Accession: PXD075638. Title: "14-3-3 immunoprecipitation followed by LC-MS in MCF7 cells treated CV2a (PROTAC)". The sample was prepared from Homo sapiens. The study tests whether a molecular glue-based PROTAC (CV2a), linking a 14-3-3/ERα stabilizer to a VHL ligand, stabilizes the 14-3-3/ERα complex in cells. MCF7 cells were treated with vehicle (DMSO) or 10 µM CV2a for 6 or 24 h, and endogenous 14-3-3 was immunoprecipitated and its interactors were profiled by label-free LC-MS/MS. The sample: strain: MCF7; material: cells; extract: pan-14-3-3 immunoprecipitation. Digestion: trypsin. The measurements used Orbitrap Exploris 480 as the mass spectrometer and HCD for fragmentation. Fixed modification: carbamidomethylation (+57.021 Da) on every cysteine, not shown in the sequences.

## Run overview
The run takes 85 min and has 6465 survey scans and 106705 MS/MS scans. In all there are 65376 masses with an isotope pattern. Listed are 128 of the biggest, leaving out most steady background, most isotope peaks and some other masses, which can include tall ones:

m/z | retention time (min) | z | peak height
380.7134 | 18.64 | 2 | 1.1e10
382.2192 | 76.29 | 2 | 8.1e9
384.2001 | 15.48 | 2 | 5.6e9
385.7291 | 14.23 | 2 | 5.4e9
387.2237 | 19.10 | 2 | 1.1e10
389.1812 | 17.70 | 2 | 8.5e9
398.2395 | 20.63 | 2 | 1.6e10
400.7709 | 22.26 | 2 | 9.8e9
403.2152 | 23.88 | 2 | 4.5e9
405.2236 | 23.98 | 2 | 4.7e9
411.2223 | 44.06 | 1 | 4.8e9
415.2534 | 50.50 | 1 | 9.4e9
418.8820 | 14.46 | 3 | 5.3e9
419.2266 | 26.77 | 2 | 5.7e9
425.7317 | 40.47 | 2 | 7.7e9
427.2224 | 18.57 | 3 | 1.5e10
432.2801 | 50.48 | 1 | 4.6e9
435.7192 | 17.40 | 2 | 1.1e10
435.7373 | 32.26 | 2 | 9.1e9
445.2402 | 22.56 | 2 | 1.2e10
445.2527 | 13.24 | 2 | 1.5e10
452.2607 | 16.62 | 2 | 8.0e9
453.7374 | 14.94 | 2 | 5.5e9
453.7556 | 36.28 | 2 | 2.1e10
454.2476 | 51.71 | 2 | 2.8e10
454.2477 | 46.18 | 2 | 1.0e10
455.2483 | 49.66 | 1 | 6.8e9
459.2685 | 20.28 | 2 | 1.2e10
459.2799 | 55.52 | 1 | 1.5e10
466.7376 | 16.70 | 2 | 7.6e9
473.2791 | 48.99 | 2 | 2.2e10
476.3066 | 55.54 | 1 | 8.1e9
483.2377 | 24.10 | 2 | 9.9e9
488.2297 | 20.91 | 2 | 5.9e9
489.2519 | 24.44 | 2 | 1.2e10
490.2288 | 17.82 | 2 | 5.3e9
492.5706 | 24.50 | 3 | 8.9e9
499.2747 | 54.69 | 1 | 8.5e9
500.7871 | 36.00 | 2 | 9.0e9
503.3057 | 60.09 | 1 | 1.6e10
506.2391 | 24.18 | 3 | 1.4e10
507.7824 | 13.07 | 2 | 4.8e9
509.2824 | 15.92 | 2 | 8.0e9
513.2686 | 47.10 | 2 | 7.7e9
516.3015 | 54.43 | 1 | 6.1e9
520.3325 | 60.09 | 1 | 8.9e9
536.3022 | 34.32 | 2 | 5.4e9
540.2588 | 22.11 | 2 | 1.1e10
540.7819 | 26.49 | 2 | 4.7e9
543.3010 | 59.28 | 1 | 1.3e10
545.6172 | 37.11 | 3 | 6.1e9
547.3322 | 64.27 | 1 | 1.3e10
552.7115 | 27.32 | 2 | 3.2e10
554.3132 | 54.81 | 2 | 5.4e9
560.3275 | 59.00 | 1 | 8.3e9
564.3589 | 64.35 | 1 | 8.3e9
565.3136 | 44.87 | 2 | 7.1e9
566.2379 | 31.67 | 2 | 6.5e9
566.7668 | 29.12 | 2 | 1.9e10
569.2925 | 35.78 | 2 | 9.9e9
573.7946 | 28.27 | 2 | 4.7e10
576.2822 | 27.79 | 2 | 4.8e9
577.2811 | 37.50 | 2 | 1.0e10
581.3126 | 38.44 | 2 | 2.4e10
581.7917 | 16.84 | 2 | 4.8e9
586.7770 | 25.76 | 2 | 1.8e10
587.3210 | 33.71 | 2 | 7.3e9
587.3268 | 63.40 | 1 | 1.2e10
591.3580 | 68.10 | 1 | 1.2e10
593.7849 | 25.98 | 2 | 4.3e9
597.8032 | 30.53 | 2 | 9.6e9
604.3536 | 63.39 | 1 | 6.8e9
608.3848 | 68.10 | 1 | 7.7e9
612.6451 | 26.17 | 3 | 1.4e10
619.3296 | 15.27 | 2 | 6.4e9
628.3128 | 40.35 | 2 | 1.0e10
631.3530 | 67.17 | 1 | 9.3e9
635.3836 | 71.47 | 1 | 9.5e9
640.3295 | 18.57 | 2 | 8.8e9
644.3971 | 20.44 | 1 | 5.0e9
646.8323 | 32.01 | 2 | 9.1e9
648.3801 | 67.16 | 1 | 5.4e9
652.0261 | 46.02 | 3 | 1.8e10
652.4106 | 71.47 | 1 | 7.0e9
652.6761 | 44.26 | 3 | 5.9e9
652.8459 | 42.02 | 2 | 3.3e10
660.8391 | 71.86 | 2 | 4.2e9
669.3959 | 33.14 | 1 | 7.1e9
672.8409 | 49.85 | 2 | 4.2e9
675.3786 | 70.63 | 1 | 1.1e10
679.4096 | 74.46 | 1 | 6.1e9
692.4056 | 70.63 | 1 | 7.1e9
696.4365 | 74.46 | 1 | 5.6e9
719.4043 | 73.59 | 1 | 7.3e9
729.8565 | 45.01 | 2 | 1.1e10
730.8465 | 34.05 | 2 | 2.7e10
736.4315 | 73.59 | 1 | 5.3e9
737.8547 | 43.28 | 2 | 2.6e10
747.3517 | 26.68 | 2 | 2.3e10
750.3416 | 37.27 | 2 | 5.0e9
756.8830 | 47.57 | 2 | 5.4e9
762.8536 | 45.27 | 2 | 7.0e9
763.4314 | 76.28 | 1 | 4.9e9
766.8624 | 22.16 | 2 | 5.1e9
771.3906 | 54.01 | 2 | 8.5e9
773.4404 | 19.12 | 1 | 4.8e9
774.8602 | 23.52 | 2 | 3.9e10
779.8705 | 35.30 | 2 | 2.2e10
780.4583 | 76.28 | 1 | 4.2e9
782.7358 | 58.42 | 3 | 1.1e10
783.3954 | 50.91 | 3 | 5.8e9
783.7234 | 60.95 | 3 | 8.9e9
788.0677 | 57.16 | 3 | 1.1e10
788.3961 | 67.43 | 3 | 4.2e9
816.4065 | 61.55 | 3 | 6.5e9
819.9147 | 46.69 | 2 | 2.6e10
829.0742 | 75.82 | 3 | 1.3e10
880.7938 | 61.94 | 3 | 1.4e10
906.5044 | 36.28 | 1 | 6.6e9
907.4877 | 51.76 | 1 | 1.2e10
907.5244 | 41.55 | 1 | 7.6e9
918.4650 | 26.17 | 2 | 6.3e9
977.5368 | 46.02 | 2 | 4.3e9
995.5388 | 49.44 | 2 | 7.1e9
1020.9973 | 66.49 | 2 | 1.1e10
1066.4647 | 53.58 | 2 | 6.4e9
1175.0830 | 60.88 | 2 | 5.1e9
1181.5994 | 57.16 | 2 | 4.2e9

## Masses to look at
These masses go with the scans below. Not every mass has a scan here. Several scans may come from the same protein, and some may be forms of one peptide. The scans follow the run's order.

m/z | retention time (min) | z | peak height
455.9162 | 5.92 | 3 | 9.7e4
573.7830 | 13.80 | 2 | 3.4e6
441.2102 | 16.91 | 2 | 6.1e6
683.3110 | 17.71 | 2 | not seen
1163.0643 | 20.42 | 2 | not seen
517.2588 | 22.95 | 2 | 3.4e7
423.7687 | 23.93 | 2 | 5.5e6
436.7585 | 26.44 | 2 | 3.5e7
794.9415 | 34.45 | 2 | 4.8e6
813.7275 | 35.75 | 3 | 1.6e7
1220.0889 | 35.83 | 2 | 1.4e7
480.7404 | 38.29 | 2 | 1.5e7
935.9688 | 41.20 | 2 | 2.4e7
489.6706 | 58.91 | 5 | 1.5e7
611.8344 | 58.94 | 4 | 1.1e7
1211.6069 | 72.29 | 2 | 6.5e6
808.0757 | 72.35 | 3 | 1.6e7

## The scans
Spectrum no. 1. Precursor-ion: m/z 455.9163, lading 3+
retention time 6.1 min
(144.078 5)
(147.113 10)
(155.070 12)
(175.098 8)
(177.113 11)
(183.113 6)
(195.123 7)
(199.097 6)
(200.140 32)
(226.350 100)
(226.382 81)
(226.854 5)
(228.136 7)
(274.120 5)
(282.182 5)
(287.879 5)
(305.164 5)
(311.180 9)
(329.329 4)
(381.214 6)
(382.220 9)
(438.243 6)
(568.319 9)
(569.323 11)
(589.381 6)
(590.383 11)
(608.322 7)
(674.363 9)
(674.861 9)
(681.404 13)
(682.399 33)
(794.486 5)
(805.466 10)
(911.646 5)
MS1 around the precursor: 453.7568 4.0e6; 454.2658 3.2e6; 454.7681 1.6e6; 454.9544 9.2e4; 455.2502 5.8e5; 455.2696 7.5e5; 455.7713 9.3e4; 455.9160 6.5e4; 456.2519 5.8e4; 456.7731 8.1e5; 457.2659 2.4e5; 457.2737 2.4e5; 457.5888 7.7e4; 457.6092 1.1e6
Interpretation: unassigned

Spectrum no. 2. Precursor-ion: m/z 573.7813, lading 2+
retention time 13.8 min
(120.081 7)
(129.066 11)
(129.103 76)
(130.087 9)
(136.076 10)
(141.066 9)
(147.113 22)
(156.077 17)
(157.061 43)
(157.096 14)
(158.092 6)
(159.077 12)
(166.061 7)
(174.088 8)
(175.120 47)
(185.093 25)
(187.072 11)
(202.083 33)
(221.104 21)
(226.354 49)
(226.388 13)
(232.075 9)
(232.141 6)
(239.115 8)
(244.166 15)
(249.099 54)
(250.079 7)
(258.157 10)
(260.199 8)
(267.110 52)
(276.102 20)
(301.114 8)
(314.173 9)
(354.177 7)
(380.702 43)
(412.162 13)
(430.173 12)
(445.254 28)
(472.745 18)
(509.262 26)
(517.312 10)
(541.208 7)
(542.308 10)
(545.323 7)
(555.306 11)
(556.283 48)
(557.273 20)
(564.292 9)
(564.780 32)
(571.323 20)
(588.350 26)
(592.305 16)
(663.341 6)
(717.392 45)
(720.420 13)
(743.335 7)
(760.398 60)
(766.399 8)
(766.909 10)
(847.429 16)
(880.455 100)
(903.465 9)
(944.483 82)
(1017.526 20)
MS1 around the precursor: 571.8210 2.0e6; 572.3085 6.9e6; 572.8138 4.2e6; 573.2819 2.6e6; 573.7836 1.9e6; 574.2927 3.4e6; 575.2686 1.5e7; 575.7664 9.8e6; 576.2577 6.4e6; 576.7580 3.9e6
Interpretation: EHYEATIQR (prob. 99%)
From: Centrosomal protein of 131 kDa (CEP131, Q9UPN4)
Labelled peaks: 175.120 = y1; 517.312 = y4; 588.350 = y5; 717.392 = y6; 880.455 = y7; 509.262 = y8++; 267.110 = b2; 430.173 = b3; 158.092 = y1-NH3; 571.323 = y5-NH3; 249.099 = b2-H2O; 412.162 = b3-H2O; 541.208 = b4-H2O; 239.115 = a2; 564.780 = parent-H2O++; 136.076 = Y immonium

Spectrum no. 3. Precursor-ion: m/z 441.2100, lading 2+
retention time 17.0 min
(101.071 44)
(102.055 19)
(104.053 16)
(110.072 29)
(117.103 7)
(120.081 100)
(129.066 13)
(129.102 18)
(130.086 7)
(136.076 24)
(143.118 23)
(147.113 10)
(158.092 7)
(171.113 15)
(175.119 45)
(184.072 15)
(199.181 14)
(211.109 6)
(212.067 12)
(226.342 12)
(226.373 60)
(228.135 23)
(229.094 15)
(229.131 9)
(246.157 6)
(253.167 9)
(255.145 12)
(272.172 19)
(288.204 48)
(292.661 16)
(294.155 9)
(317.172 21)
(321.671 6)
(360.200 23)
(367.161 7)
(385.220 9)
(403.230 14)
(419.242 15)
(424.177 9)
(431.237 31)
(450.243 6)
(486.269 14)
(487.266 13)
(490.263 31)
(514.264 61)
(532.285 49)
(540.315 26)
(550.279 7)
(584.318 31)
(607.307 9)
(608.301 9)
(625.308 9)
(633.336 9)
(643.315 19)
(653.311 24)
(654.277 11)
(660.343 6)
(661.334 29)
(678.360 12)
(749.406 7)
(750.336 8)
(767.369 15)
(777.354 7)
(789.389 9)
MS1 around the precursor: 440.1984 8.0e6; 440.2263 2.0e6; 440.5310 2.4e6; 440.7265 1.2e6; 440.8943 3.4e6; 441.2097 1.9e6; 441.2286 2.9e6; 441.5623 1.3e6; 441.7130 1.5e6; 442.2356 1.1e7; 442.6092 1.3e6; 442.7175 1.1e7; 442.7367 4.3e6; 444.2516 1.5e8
Interpretation: NNYSDLR (prob. 99%)
From: Uncharacterized protein C6orf132 (C6orf132, Q5T0Z8)
Labelled peaks: 175.119 = y1; 288.204 = y2; 403.230 = y3; 490.263 = y4; 767.369 = y6; 229.094 = b2; 158.092 = y1-NH3; 385.220 = y3-H2O; 750.336 = y6-NH3; 212.067 = b2-NH3; 136.076 = Y immonium
Probable co-eluting peptide: LRDEFQTANAR (3+), giving 246.157 = y2; 360.200 = y3; 431.237 = y4; 514.264 = b4; 532.285 = y5; 660.343 = y6; 661.334 = b5; 789.389 = b6

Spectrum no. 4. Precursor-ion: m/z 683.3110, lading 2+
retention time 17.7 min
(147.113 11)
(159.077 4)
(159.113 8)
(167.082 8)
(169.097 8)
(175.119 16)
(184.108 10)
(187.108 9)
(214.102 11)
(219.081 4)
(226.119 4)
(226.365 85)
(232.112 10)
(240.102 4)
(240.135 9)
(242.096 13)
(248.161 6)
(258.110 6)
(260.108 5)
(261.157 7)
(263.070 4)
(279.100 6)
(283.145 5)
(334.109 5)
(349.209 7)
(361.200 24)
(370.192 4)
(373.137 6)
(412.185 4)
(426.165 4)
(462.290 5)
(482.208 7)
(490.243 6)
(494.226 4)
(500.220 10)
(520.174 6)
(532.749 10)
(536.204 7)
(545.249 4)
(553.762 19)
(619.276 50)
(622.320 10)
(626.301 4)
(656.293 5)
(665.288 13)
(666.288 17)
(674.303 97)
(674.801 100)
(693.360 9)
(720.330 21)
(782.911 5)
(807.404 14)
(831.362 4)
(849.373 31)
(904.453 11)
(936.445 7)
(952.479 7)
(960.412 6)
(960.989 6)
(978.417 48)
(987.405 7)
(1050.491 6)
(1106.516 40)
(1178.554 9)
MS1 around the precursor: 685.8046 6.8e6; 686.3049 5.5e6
Interpretation: QMKEETEEWR (prob. 99%)
From: Cytospin-B (SPECC1, Q5M775)
Labelled peaks: 175.119 = y1; 361.200 = y2; 490.243 = y3; 619.276 = y4; 720.330 = y5; 849.373 = y6; 978.417 = y7; 1106.516 = y8; 553.762 = y8++; 260.108 = b2; 831.362 = y6-H2O; 960.412 = y7-H2O; 545.249 = y8-NH3++; 242.096 = b2-H2O; 370.192 = b3-H2O; 500.220 = b4-NH3; 987.405 = b8-H2O; 232.112 = a2; 674.303 = parent-H2O++; 674.801 = parent-NH3++

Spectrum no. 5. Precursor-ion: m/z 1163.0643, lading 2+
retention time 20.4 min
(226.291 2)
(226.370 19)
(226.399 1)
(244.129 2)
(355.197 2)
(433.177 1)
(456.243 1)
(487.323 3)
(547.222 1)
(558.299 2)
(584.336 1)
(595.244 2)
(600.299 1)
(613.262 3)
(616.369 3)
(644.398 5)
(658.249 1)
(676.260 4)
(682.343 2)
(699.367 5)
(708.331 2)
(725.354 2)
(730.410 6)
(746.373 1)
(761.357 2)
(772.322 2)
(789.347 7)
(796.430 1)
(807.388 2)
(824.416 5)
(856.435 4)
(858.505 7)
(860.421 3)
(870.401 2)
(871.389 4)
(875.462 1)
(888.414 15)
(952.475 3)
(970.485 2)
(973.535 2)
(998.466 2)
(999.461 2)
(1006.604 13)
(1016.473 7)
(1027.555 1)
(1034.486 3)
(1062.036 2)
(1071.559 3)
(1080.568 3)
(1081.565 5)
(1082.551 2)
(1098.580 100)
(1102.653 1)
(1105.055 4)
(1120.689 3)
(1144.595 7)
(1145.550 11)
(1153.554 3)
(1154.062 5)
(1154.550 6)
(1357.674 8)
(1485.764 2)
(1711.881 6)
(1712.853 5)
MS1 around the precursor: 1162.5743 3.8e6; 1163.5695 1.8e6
Interpretation: DSGPAGQPEKPASQEVSTPSQAR selected as M+1 (prob. 80%)
From: Uncharacterized protein C6orf132 (C6orf132, Q5T0Z8), if the peptide is right
Labelled peaks: 558.299 = y5; 746.373 = y7; 1357.674 = y13; 1485.764 = y14; 1711.881 = y16; 856.435 = y16++; 1105.055 = y22++; 613.262 = b7; 595.244 = b7-H2O; 1153.554 = parent-H2O++; 1154.062 = parent-NH3++

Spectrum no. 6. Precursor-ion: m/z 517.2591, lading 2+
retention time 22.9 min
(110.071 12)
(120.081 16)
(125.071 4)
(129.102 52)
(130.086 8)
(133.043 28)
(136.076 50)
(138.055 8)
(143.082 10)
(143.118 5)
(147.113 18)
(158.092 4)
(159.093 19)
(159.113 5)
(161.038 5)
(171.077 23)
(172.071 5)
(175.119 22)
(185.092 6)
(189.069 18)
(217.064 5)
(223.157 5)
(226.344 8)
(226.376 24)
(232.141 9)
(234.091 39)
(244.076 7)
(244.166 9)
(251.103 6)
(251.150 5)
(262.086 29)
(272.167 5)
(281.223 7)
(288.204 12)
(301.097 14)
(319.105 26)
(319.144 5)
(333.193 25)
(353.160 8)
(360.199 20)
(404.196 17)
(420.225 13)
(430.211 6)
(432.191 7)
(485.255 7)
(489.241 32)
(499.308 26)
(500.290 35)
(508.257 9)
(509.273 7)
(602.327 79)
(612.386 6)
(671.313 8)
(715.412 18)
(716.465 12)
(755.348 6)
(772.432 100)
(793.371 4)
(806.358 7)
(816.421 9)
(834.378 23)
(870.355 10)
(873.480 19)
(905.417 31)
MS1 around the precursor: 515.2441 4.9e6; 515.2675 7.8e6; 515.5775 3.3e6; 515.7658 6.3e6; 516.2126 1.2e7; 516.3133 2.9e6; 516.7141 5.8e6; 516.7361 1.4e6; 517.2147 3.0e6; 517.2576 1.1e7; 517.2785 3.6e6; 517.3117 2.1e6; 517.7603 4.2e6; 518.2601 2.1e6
Interpretation: CTGILEQGR (prob. 99%)
From: Cytospin-B (SPECC1, Q5M775)
Labelled peaks: 175.119 = y1; 232.141 = y2; 360.199 = y3; 489.241 = y4; 602.327 = y5; 715.412 = y6; 772.432 = y7; 873.480 = y8; 262.086 = b2; 319.105 = b3; 432.191 = b4; 158.092 = y1-NH3; 244.076 = b2-H2O; 301.097 = b3-H2O; 133.043 = a1; 234.091 = a2; 404.196 = a4; 508.257 = parent-H2O++

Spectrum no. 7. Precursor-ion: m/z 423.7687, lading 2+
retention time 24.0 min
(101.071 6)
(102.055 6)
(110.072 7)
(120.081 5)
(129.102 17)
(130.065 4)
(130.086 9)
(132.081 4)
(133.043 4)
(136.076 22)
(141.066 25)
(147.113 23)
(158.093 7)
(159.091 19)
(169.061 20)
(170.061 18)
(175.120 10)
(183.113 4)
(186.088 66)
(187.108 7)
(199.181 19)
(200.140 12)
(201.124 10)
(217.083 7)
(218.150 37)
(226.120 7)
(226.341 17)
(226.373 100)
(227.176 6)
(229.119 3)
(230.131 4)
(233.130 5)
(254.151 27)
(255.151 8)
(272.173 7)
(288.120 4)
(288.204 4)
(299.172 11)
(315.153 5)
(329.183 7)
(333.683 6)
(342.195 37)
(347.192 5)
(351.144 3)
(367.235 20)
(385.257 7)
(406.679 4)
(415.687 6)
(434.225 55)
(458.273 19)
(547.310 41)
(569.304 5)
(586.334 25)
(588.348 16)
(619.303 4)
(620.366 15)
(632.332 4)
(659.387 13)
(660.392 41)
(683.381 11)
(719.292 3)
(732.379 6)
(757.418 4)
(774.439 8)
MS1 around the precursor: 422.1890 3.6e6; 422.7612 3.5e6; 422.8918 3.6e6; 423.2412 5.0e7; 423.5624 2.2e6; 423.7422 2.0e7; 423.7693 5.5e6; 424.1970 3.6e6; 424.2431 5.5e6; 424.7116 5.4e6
Interpretation: IIATTLSK (prob. 80%)
From: Mitogen-activated protein kinase kinase kinase 5 (MAP3K5, Q99683), if the peptide is right
Labelled peaks: 147.113 = y1; 620.366 = y6; 227.176 = b2; 129.102 = y1-H2O; 130.086 = y1-NH3; 199.181 = a2

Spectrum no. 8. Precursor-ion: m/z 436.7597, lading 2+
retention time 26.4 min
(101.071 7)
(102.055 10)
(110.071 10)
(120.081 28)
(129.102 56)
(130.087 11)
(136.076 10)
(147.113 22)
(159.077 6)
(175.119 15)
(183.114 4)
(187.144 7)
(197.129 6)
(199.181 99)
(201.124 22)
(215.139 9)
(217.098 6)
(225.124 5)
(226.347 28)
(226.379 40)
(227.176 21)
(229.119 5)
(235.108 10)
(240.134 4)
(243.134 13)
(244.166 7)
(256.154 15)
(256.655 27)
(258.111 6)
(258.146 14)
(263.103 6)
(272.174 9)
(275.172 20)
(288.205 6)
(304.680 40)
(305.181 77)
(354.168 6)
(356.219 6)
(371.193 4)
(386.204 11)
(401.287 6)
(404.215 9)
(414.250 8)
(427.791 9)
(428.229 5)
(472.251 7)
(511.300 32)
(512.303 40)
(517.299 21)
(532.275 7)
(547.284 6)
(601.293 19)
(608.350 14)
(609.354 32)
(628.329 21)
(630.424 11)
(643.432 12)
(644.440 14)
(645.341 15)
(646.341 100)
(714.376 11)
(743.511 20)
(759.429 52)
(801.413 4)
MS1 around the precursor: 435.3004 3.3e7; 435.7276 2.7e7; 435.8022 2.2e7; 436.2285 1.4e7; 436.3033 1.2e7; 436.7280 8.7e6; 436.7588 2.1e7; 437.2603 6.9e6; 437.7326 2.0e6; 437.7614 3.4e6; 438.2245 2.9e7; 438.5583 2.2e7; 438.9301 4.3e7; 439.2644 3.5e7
Interpretation: IIELEQK (prob. 99%)
From: Cytospin-B (SPECC1, Q5M775)
Labelled peaks: 147.113 = y1; 275.172 = y2; 404.215 = y3; 517.299 = y4; 646.341 = y5; 759.429 = y6; 227.176 = b2; 356.219 = b3; 129.102 = y1-H2O; 130.087 = y1-NH3; 258.146 = y2-NH3; 386.204 = y3-H2O; 628.329 = y5-H2O; 199.181 = a2; 371.193 = int LEQ; 101.071 = Q immonium; 102.055 = E immonium

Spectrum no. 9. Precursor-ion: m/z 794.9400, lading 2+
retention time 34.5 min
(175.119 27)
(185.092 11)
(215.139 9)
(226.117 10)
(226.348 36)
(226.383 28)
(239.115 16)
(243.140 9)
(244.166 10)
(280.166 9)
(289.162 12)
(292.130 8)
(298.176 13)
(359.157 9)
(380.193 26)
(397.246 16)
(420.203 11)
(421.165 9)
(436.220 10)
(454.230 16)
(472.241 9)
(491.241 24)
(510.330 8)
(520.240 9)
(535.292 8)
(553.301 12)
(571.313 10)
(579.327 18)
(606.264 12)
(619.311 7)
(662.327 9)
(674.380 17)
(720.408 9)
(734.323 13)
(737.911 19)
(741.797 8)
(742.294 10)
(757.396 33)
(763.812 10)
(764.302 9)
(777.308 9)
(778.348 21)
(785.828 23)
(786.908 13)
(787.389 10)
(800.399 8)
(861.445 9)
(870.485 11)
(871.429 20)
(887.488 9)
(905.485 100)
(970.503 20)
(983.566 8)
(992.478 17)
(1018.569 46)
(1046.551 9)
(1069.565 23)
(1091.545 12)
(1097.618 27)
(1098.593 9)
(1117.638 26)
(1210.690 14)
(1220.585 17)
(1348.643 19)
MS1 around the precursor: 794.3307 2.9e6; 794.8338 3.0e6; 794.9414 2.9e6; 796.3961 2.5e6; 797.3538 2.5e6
Interpretation: SSPSLVLPTQPHTPK (prob. 90%)
From: CREB-regulated transcription coactivator 2 (CRTC2, Q53ET0)
Labelled peaks: 244.166 = y2; 579.327 = y5; 905.485 = y8; 1018.569 = y9; 1117.638 = y10; 359.157 = b4; 472.241 = b5; 571.313 = b6; 454.230 = b5-H2O; 553.301 = b6-H2O; 280.166 = int PSL-H2O; 298.176 = int PSL; 397.246 = int PSLV; 510.330 = int PSLVL; 662.327 = int PTQPHT

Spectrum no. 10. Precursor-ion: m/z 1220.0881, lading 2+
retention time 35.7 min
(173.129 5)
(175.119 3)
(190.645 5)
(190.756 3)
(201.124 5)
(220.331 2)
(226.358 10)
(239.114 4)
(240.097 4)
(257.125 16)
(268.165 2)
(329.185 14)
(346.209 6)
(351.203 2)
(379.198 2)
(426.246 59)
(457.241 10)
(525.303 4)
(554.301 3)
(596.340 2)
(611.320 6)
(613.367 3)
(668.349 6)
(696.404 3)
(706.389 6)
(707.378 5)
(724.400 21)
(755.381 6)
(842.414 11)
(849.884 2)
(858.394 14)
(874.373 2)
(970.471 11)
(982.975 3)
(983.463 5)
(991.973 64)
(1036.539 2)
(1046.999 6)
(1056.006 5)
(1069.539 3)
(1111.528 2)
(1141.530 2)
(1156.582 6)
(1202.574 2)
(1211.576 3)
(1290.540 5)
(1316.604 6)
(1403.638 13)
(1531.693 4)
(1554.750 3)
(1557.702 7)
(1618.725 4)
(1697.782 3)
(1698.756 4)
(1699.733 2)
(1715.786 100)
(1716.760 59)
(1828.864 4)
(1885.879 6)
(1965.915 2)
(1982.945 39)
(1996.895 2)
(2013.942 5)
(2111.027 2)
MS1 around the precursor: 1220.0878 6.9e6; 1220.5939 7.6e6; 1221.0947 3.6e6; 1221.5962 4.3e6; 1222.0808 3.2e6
Interpretation: SLQQPGLPSQSCSVQSSGGQPPGR (prob. 99%)
From: CREB-regulated transcription coactivator 2 (CRTC2, Q53ET0)
Labelled peaks: 175.119 = y1; 426.246 = y4; 668.349 = y7; 755.381 = y8; 842.414 = y9; 970.471 = y10; 1069.539 = y11; 1156.582 = y12; 1316.604 = y13; 1403.638 = y14; 1531.693 = y15; 1618.725 = y16; 1715.786 = y17; 858.394 = y17++; 1982.945 = y20; 991.973 = y20++; 1056.006 = y21++; 201.124 = b2; 329.185 = b3; 457.241 = b4; 554.301 = b5; 611.320 = b6; 724.400 = b7; 1036.539 = b10; 1828.864 = b18; 1885.879 = b19; 2013.942 = b20; 1697.782 = y17-H2O; 1698.756 = y17-NH3; 849.884 = y17-NH3++; 1965.915 = y20-NH3; 982.975 = y20-H2O++; 983.463 = y20-NH3++; 1046.999 = y21-H2O++; 1111.528 = y22-NH3++; 706.389 = b7-H2O; 707.378 = b7-NH3; 1996.895 = b20-NH3; 173.129 = a2; 696.404 = a7; 1211.576 = parent-NH3++; 257.125 = int QQ; 268.165 = int PGL

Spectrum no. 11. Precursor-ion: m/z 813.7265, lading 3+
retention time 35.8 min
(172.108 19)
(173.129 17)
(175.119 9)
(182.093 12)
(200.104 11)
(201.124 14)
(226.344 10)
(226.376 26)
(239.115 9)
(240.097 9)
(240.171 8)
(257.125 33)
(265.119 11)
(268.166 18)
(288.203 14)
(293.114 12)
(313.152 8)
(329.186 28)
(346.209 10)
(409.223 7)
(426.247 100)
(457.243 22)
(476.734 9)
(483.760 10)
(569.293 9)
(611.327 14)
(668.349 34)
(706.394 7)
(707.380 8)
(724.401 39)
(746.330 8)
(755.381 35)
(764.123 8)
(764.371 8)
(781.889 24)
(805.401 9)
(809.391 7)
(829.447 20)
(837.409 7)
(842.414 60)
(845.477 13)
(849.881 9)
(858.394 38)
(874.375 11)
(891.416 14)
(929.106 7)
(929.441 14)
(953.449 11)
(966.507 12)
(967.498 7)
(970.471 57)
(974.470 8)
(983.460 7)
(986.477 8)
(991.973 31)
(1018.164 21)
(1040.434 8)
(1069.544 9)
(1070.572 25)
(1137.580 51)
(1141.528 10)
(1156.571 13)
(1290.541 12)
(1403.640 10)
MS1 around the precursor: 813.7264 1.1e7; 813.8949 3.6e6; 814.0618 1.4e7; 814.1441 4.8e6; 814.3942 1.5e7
Same neutral mass as scan 10, in a different charge state and at about the same time. Recurring here: that scan's y8, y9, y10, y11, y12, y14, y17++ and y20++.
Interpretation: SLQQPGLPSQSCSVQSSGGQPPGR (prob. 99%)
From: CREB-regulated transcription coactivator 2 (CRTC2, Q53ET0)
Labelled peaks: 175.119 = y1; 426.247 = y4; 668.349 = y7; 755.381 = y8; 842.414 = y9; 970.471 = y10; 1069.544 = y11; 1156.571 = y12; 1403.640 = y14; 858.394 = y17++; 991.973 = y20++; 201.124 = b2; 329.186 = b3; 457.243 = b4; 724.401 = b7; 409.223 = y4-NH3; 953.449 = y10-NH3; 476.734 = y10-H2O++; 849.881 = y17-NH3++; 983.460 = y20-NH3++; 706.394 = b7-H2O; 707.380 = b7-NH3; 173.129 = a2; 257.125 = int QQ; 268.166 = int PGL; 313.152 = int PSQ

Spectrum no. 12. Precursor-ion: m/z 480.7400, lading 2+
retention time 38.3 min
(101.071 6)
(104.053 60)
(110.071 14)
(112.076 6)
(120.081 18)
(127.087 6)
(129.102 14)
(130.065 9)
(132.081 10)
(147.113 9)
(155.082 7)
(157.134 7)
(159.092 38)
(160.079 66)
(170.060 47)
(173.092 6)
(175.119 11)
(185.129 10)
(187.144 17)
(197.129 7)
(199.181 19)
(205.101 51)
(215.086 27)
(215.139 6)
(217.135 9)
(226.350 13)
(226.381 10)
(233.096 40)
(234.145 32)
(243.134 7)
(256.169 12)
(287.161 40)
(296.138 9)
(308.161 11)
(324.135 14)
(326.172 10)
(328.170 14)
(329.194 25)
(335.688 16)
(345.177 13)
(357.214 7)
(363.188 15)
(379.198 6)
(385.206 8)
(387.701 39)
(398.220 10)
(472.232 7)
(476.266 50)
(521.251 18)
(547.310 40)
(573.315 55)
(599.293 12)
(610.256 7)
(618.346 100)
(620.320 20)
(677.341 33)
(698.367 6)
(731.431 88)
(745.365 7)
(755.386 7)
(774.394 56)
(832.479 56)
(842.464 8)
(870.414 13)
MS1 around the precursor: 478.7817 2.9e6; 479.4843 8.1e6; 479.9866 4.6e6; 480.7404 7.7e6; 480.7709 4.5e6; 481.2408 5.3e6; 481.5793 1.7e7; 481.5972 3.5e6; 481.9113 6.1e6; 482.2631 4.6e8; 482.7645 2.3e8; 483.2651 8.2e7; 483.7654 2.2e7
Interpretation: WPGVCVSR (prob. 99%)
From: Cytospin-B (SPECC1, Q5M775)
Labelled peaks: 175.119 = y1; 521.251 = y4; 620.320 = y5; 677.341 = y6; 774.394 = y7; 387.701 = y7++; 472.232 = parent-NH3++; 159.092 = W immonium

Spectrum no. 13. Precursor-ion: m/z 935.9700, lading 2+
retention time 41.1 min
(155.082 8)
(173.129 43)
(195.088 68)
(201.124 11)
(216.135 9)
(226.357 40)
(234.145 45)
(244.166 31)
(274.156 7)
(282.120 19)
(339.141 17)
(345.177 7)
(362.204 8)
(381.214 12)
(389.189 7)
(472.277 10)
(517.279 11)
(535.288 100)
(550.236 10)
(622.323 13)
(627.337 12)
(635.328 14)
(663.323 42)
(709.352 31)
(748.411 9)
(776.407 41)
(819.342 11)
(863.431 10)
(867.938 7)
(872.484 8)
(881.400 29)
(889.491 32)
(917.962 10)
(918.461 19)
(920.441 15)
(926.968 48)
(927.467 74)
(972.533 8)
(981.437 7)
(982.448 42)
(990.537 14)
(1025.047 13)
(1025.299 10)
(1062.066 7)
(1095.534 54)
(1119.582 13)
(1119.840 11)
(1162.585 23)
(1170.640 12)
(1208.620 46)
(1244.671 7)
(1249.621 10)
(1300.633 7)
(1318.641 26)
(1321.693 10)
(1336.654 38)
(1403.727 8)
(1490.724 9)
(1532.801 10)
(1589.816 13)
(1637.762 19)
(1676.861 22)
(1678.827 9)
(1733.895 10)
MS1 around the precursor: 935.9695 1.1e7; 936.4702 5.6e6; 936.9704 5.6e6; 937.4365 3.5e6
Interpretation: HGSGPNIILTGDSSPGFSK (prob. 99%)
From: CREB-regulated transcription coactivator 2 (CRTC2, Q53ET0)
Labelled peaks: 234.145 = y2; 381.214 = y3; 535.288 = y5; 622.323 = y6; 709.352 = y7; 881.400 = y9; 982.448 = y10; 1095.534 = y11; 1208.620 = y12; 1321.693 = y13; 1532.801 = y15; 1589.816 = y16; 1676.861 = y17; 195.088 = b2; 282.120 = b3; 339.141 = b4; 550.236 = b6; 663.323 = b7; 776.407 = b8; 889.491 = b9; 990.537 = b10; 1162.585 = b12; 1249.621 = b13; 1336.654 = b14; 1490.724 = b16; 216.135 = y2-H2O; 517.279 = y5-H2O; 972.533 = b10-H2O; 1318.641 = b14-H2O; 635.328 = a7; 748.411 = a8; 926.968 = parent-H2O++; 155.082 = int GP; 927.467 = parent-H2O++ iso1

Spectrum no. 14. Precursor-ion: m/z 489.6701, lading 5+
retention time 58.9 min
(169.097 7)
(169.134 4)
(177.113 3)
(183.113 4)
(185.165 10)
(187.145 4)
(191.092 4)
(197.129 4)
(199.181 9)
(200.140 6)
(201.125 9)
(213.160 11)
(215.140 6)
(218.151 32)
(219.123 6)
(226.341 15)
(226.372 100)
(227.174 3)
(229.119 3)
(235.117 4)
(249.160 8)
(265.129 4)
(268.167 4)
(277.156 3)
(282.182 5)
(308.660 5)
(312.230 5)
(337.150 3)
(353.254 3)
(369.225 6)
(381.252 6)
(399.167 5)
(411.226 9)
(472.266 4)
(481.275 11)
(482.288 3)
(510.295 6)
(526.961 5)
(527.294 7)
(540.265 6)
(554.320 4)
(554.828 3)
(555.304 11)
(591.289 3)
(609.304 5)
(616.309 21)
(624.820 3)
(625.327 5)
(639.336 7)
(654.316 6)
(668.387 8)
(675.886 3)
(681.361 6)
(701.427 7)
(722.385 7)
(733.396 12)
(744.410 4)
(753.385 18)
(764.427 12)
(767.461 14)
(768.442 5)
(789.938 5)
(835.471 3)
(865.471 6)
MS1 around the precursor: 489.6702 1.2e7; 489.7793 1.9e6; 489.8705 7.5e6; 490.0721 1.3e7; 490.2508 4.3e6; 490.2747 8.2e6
Interpretation: VPAIEENLLDDKHLLKPWDAK (prob. 99%)
From: CREB-regulated transcription coactivator 2 (CRTC2, Q53ET0)
Labelled peaks: 218.151 = y2; 616.309 = y5; 308.660 = y5++; 744.410 = y6; 554.320 = y9++; 675.886 = y11++; 733.396 = y12++; 789.938 = y13++; 526.961 = y13+++; 197.129 = b2; 268.167 = b3; 381.252 = b4; 510.295 = b5; 639.336 = b6; 753.385 = b7; 200.140 = y2-H2O; 201.125 = y2-NH3; 169.134 = a2; 353.254 = a4; 282.182 = int PAI; 399.167 = int PWD; 411.226 = int PAIE; 540.265 = int PAIEE; 654.316 = int PAIEEN; 527.294 = y13+++ iso1

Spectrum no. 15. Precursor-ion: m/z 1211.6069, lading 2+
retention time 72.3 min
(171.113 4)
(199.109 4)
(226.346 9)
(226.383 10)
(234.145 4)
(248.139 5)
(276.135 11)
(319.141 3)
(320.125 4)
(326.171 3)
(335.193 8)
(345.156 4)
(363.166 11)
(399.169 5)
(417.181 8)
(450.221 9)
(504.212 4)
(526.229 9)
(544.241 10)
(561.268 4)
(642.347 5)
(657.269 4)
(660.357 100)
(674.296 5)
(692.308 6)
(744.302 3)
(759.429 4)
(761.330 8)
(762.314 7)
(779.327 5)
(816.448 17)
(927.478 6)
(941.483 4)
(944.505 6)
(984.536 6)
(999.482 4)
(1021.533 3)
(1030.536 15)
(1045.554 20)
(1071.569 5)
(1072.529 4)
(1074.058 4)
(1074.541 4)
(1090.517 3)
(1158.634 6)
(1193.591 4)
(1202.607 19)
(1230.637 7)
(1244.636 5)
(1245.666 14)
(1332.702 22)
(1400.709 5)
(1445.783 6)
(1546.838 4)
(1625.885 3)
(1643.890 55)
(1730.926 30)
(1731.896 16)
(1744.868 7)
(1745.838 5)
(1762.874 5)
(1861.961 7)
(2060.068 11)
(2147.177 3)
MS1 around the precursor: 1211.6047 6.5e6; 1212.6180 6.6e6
Interpretation: QFSPTMSPTLSSITQGVPLDTSK (prob. 90%)
From: CREB-regulated transcription coactivator 2 (CRTC2, Q53ET0)
Labelled peaks: 234.145 = y2; 335.193 = y3; 450.221 = y4; 660.357 = y6; 759.429 = y7; 816.448 = y8; 944.505 = y9; 1045.554 = y10; 1158.634 = y11; 1245.666 = y12; 1332.702 = y13; 1445.783 = y14; 1546.838 = y15; 1643.890 = y16; 1730.926 = y17; 1861.961 = y18; 2060.068 = y20; 1030.536 = y20++; 1074.058 = y21++; 276.135 = b2; 363.166 = b3; 561.268 = b5; 692.308 = b6; 1090.517 = b10; 1762.874 = b17; 642.347 = y6-H2O; 927.478 = y9-NH3; 1625.885 = y16-H2O; 1021.533 = y20-H2O++; 345.156 = b3-H2O; 544.241 = b5-NH3; 674.296 = b6-H2O; 761.330 = b7-H2O; 762.314 = b7-NH3; 1744.868 = b17-H2O; 1745.838 = b17-NH3; 248.139 = a2; 1202.607 = parent-H2O++; 171.113 = int PT-CO; 199.109 = int PT; 326.171 = int PLD; 417.181 = int SPTM

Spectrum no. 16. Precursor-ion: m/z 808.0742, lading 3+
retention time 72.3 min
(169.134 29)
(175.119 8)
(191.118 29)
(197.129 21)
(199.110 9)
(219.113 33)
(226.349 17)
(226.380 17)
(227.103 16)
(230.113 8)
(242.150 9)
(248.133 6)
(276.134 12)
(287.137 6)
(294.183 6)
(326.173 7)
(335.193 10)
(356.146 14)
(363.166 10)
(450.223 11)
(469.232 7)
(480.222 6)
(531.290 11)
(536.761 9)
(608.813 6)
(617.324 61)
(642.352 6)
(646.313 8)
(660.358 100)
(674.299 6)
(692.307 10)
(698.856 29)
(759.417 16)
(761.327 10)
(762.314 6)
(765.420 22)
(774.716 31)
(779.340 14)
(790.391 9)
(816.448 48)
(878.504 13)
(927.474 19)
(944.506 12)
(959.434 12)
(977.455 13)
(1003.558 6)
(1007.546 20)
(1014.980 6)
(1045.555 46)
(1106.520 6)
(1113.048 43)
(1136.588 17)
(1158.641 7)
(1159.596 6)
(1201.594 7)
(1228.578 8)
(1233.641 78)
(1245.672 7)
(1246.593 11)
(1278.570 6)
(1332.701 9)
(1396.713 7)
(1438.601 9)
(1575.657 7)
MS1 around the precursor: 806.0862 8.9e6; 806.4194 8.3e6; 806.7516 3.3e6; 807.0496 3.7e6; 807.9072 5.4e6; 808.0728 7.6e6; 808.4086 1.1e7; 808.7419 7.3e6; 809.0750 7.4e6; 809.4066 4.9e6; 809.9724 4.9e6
The same neutral mass as scan 15, at another charge and at about the same time. Shared peaks include that scan's y4, y6, y8, y9, y10, y11, y12 and y13.
Interpretation: QFSPTMSPTLSSITQGVPLDTSK (prob. 99%)
From: CREB-regulated transcription coactivator 2 (CRTC2, Q53ET0)
Labelled peaks: 335.193 = y3; 450.223 = y4; 660.358 = y6; 816.448 = y8; 944.506 = y9; 1045.555 = y10; 1158.641 = y11; 1245.672 = y12; 1332.701 = y13; 276.134 = b2; 363.166 = b3; 692.307 = b6; 779.340 = b7; 642.352 = y6-H2O; 927.474 = y9-NH3; 674.299 = b6-H2O; 761.327 = b7-H2O; 762.314 = b7-NH3; 959.434 = b9-H2O; 287.137 = int TQG; 326.173 = int PLD
Probable co-eluting peptide: AFYPEEISSMVLTK (2+), giving 219.113 = b2; 765.420 = y7; 878.504 = y8; 1007.546 = y9; 1136.588 = y10; 1233.641 = y11; 1396.713 = y12

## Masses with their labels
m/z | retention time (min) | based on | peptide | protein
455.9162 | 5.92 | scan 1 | unlabelled | -
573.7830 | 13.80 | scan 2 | EHYEATIQR | CEP131
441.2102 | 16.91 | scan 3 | NNYSDLR | C6orf132
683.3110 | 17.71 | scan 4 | QMKEETEEWR | SPECC1
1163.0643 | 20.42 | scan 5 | DSGPAGQPEKPASQEVSTPSQAR selected as M+1 (uncertain) | C6orf132, if the peptide is right
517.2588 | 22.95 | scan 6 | CTGILEQGR | SPECC1
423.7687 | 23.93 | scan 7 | IIATTLSK (uncertain) | MAP3K5, if the peptide is right
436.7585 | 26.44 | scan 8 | IIELEQK | SPECC1
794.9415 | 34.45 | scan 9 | SSPSLVLPTQPHTPK | CRTC2
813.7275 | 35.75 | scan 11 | SLQQPGLPSQSCSVQSSGGQPPGR | CRTC2
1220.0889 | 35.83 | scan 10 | SLQQPGLPSQSCSVQSSGGQPPGR | CRTC2
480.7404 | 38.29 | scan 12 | WPGVCVSR | SPECC1
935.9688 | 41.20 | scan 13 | HGSGPNIILTGDSSPGFSK | CRTC2
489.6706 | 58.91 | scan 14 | VPAIEENLLDDKHLLKPWDAK | CRTC2
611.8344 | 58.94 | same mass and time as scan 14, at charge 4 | VPAIEENLLDDKHLLKPWDAK | CRTC2
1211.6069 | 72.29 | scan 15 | QFSPTMSPTLSSITQGVPLDTSK | CRTC2
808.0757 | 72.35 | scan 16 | QFSPTMSPTLSSITQGVPLDTSK | CRTC2

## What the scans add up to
- Scans 4, 6, 8 and 12: 4 peptides of Cytospin-B (SPECC1, Q5M775). These scans cover residues 463-478, 713-722 and 801-808 of its 1068 residues.
- Scans 9, 10, 11, 13, 14, 15 and 16: 5 peptides of CREB-regulated transcription coactivator 2 (CRTC2, Q53ET0). These scans cover residues 213-233, 454-476, 489-527 and 611-629 of its 693 residues.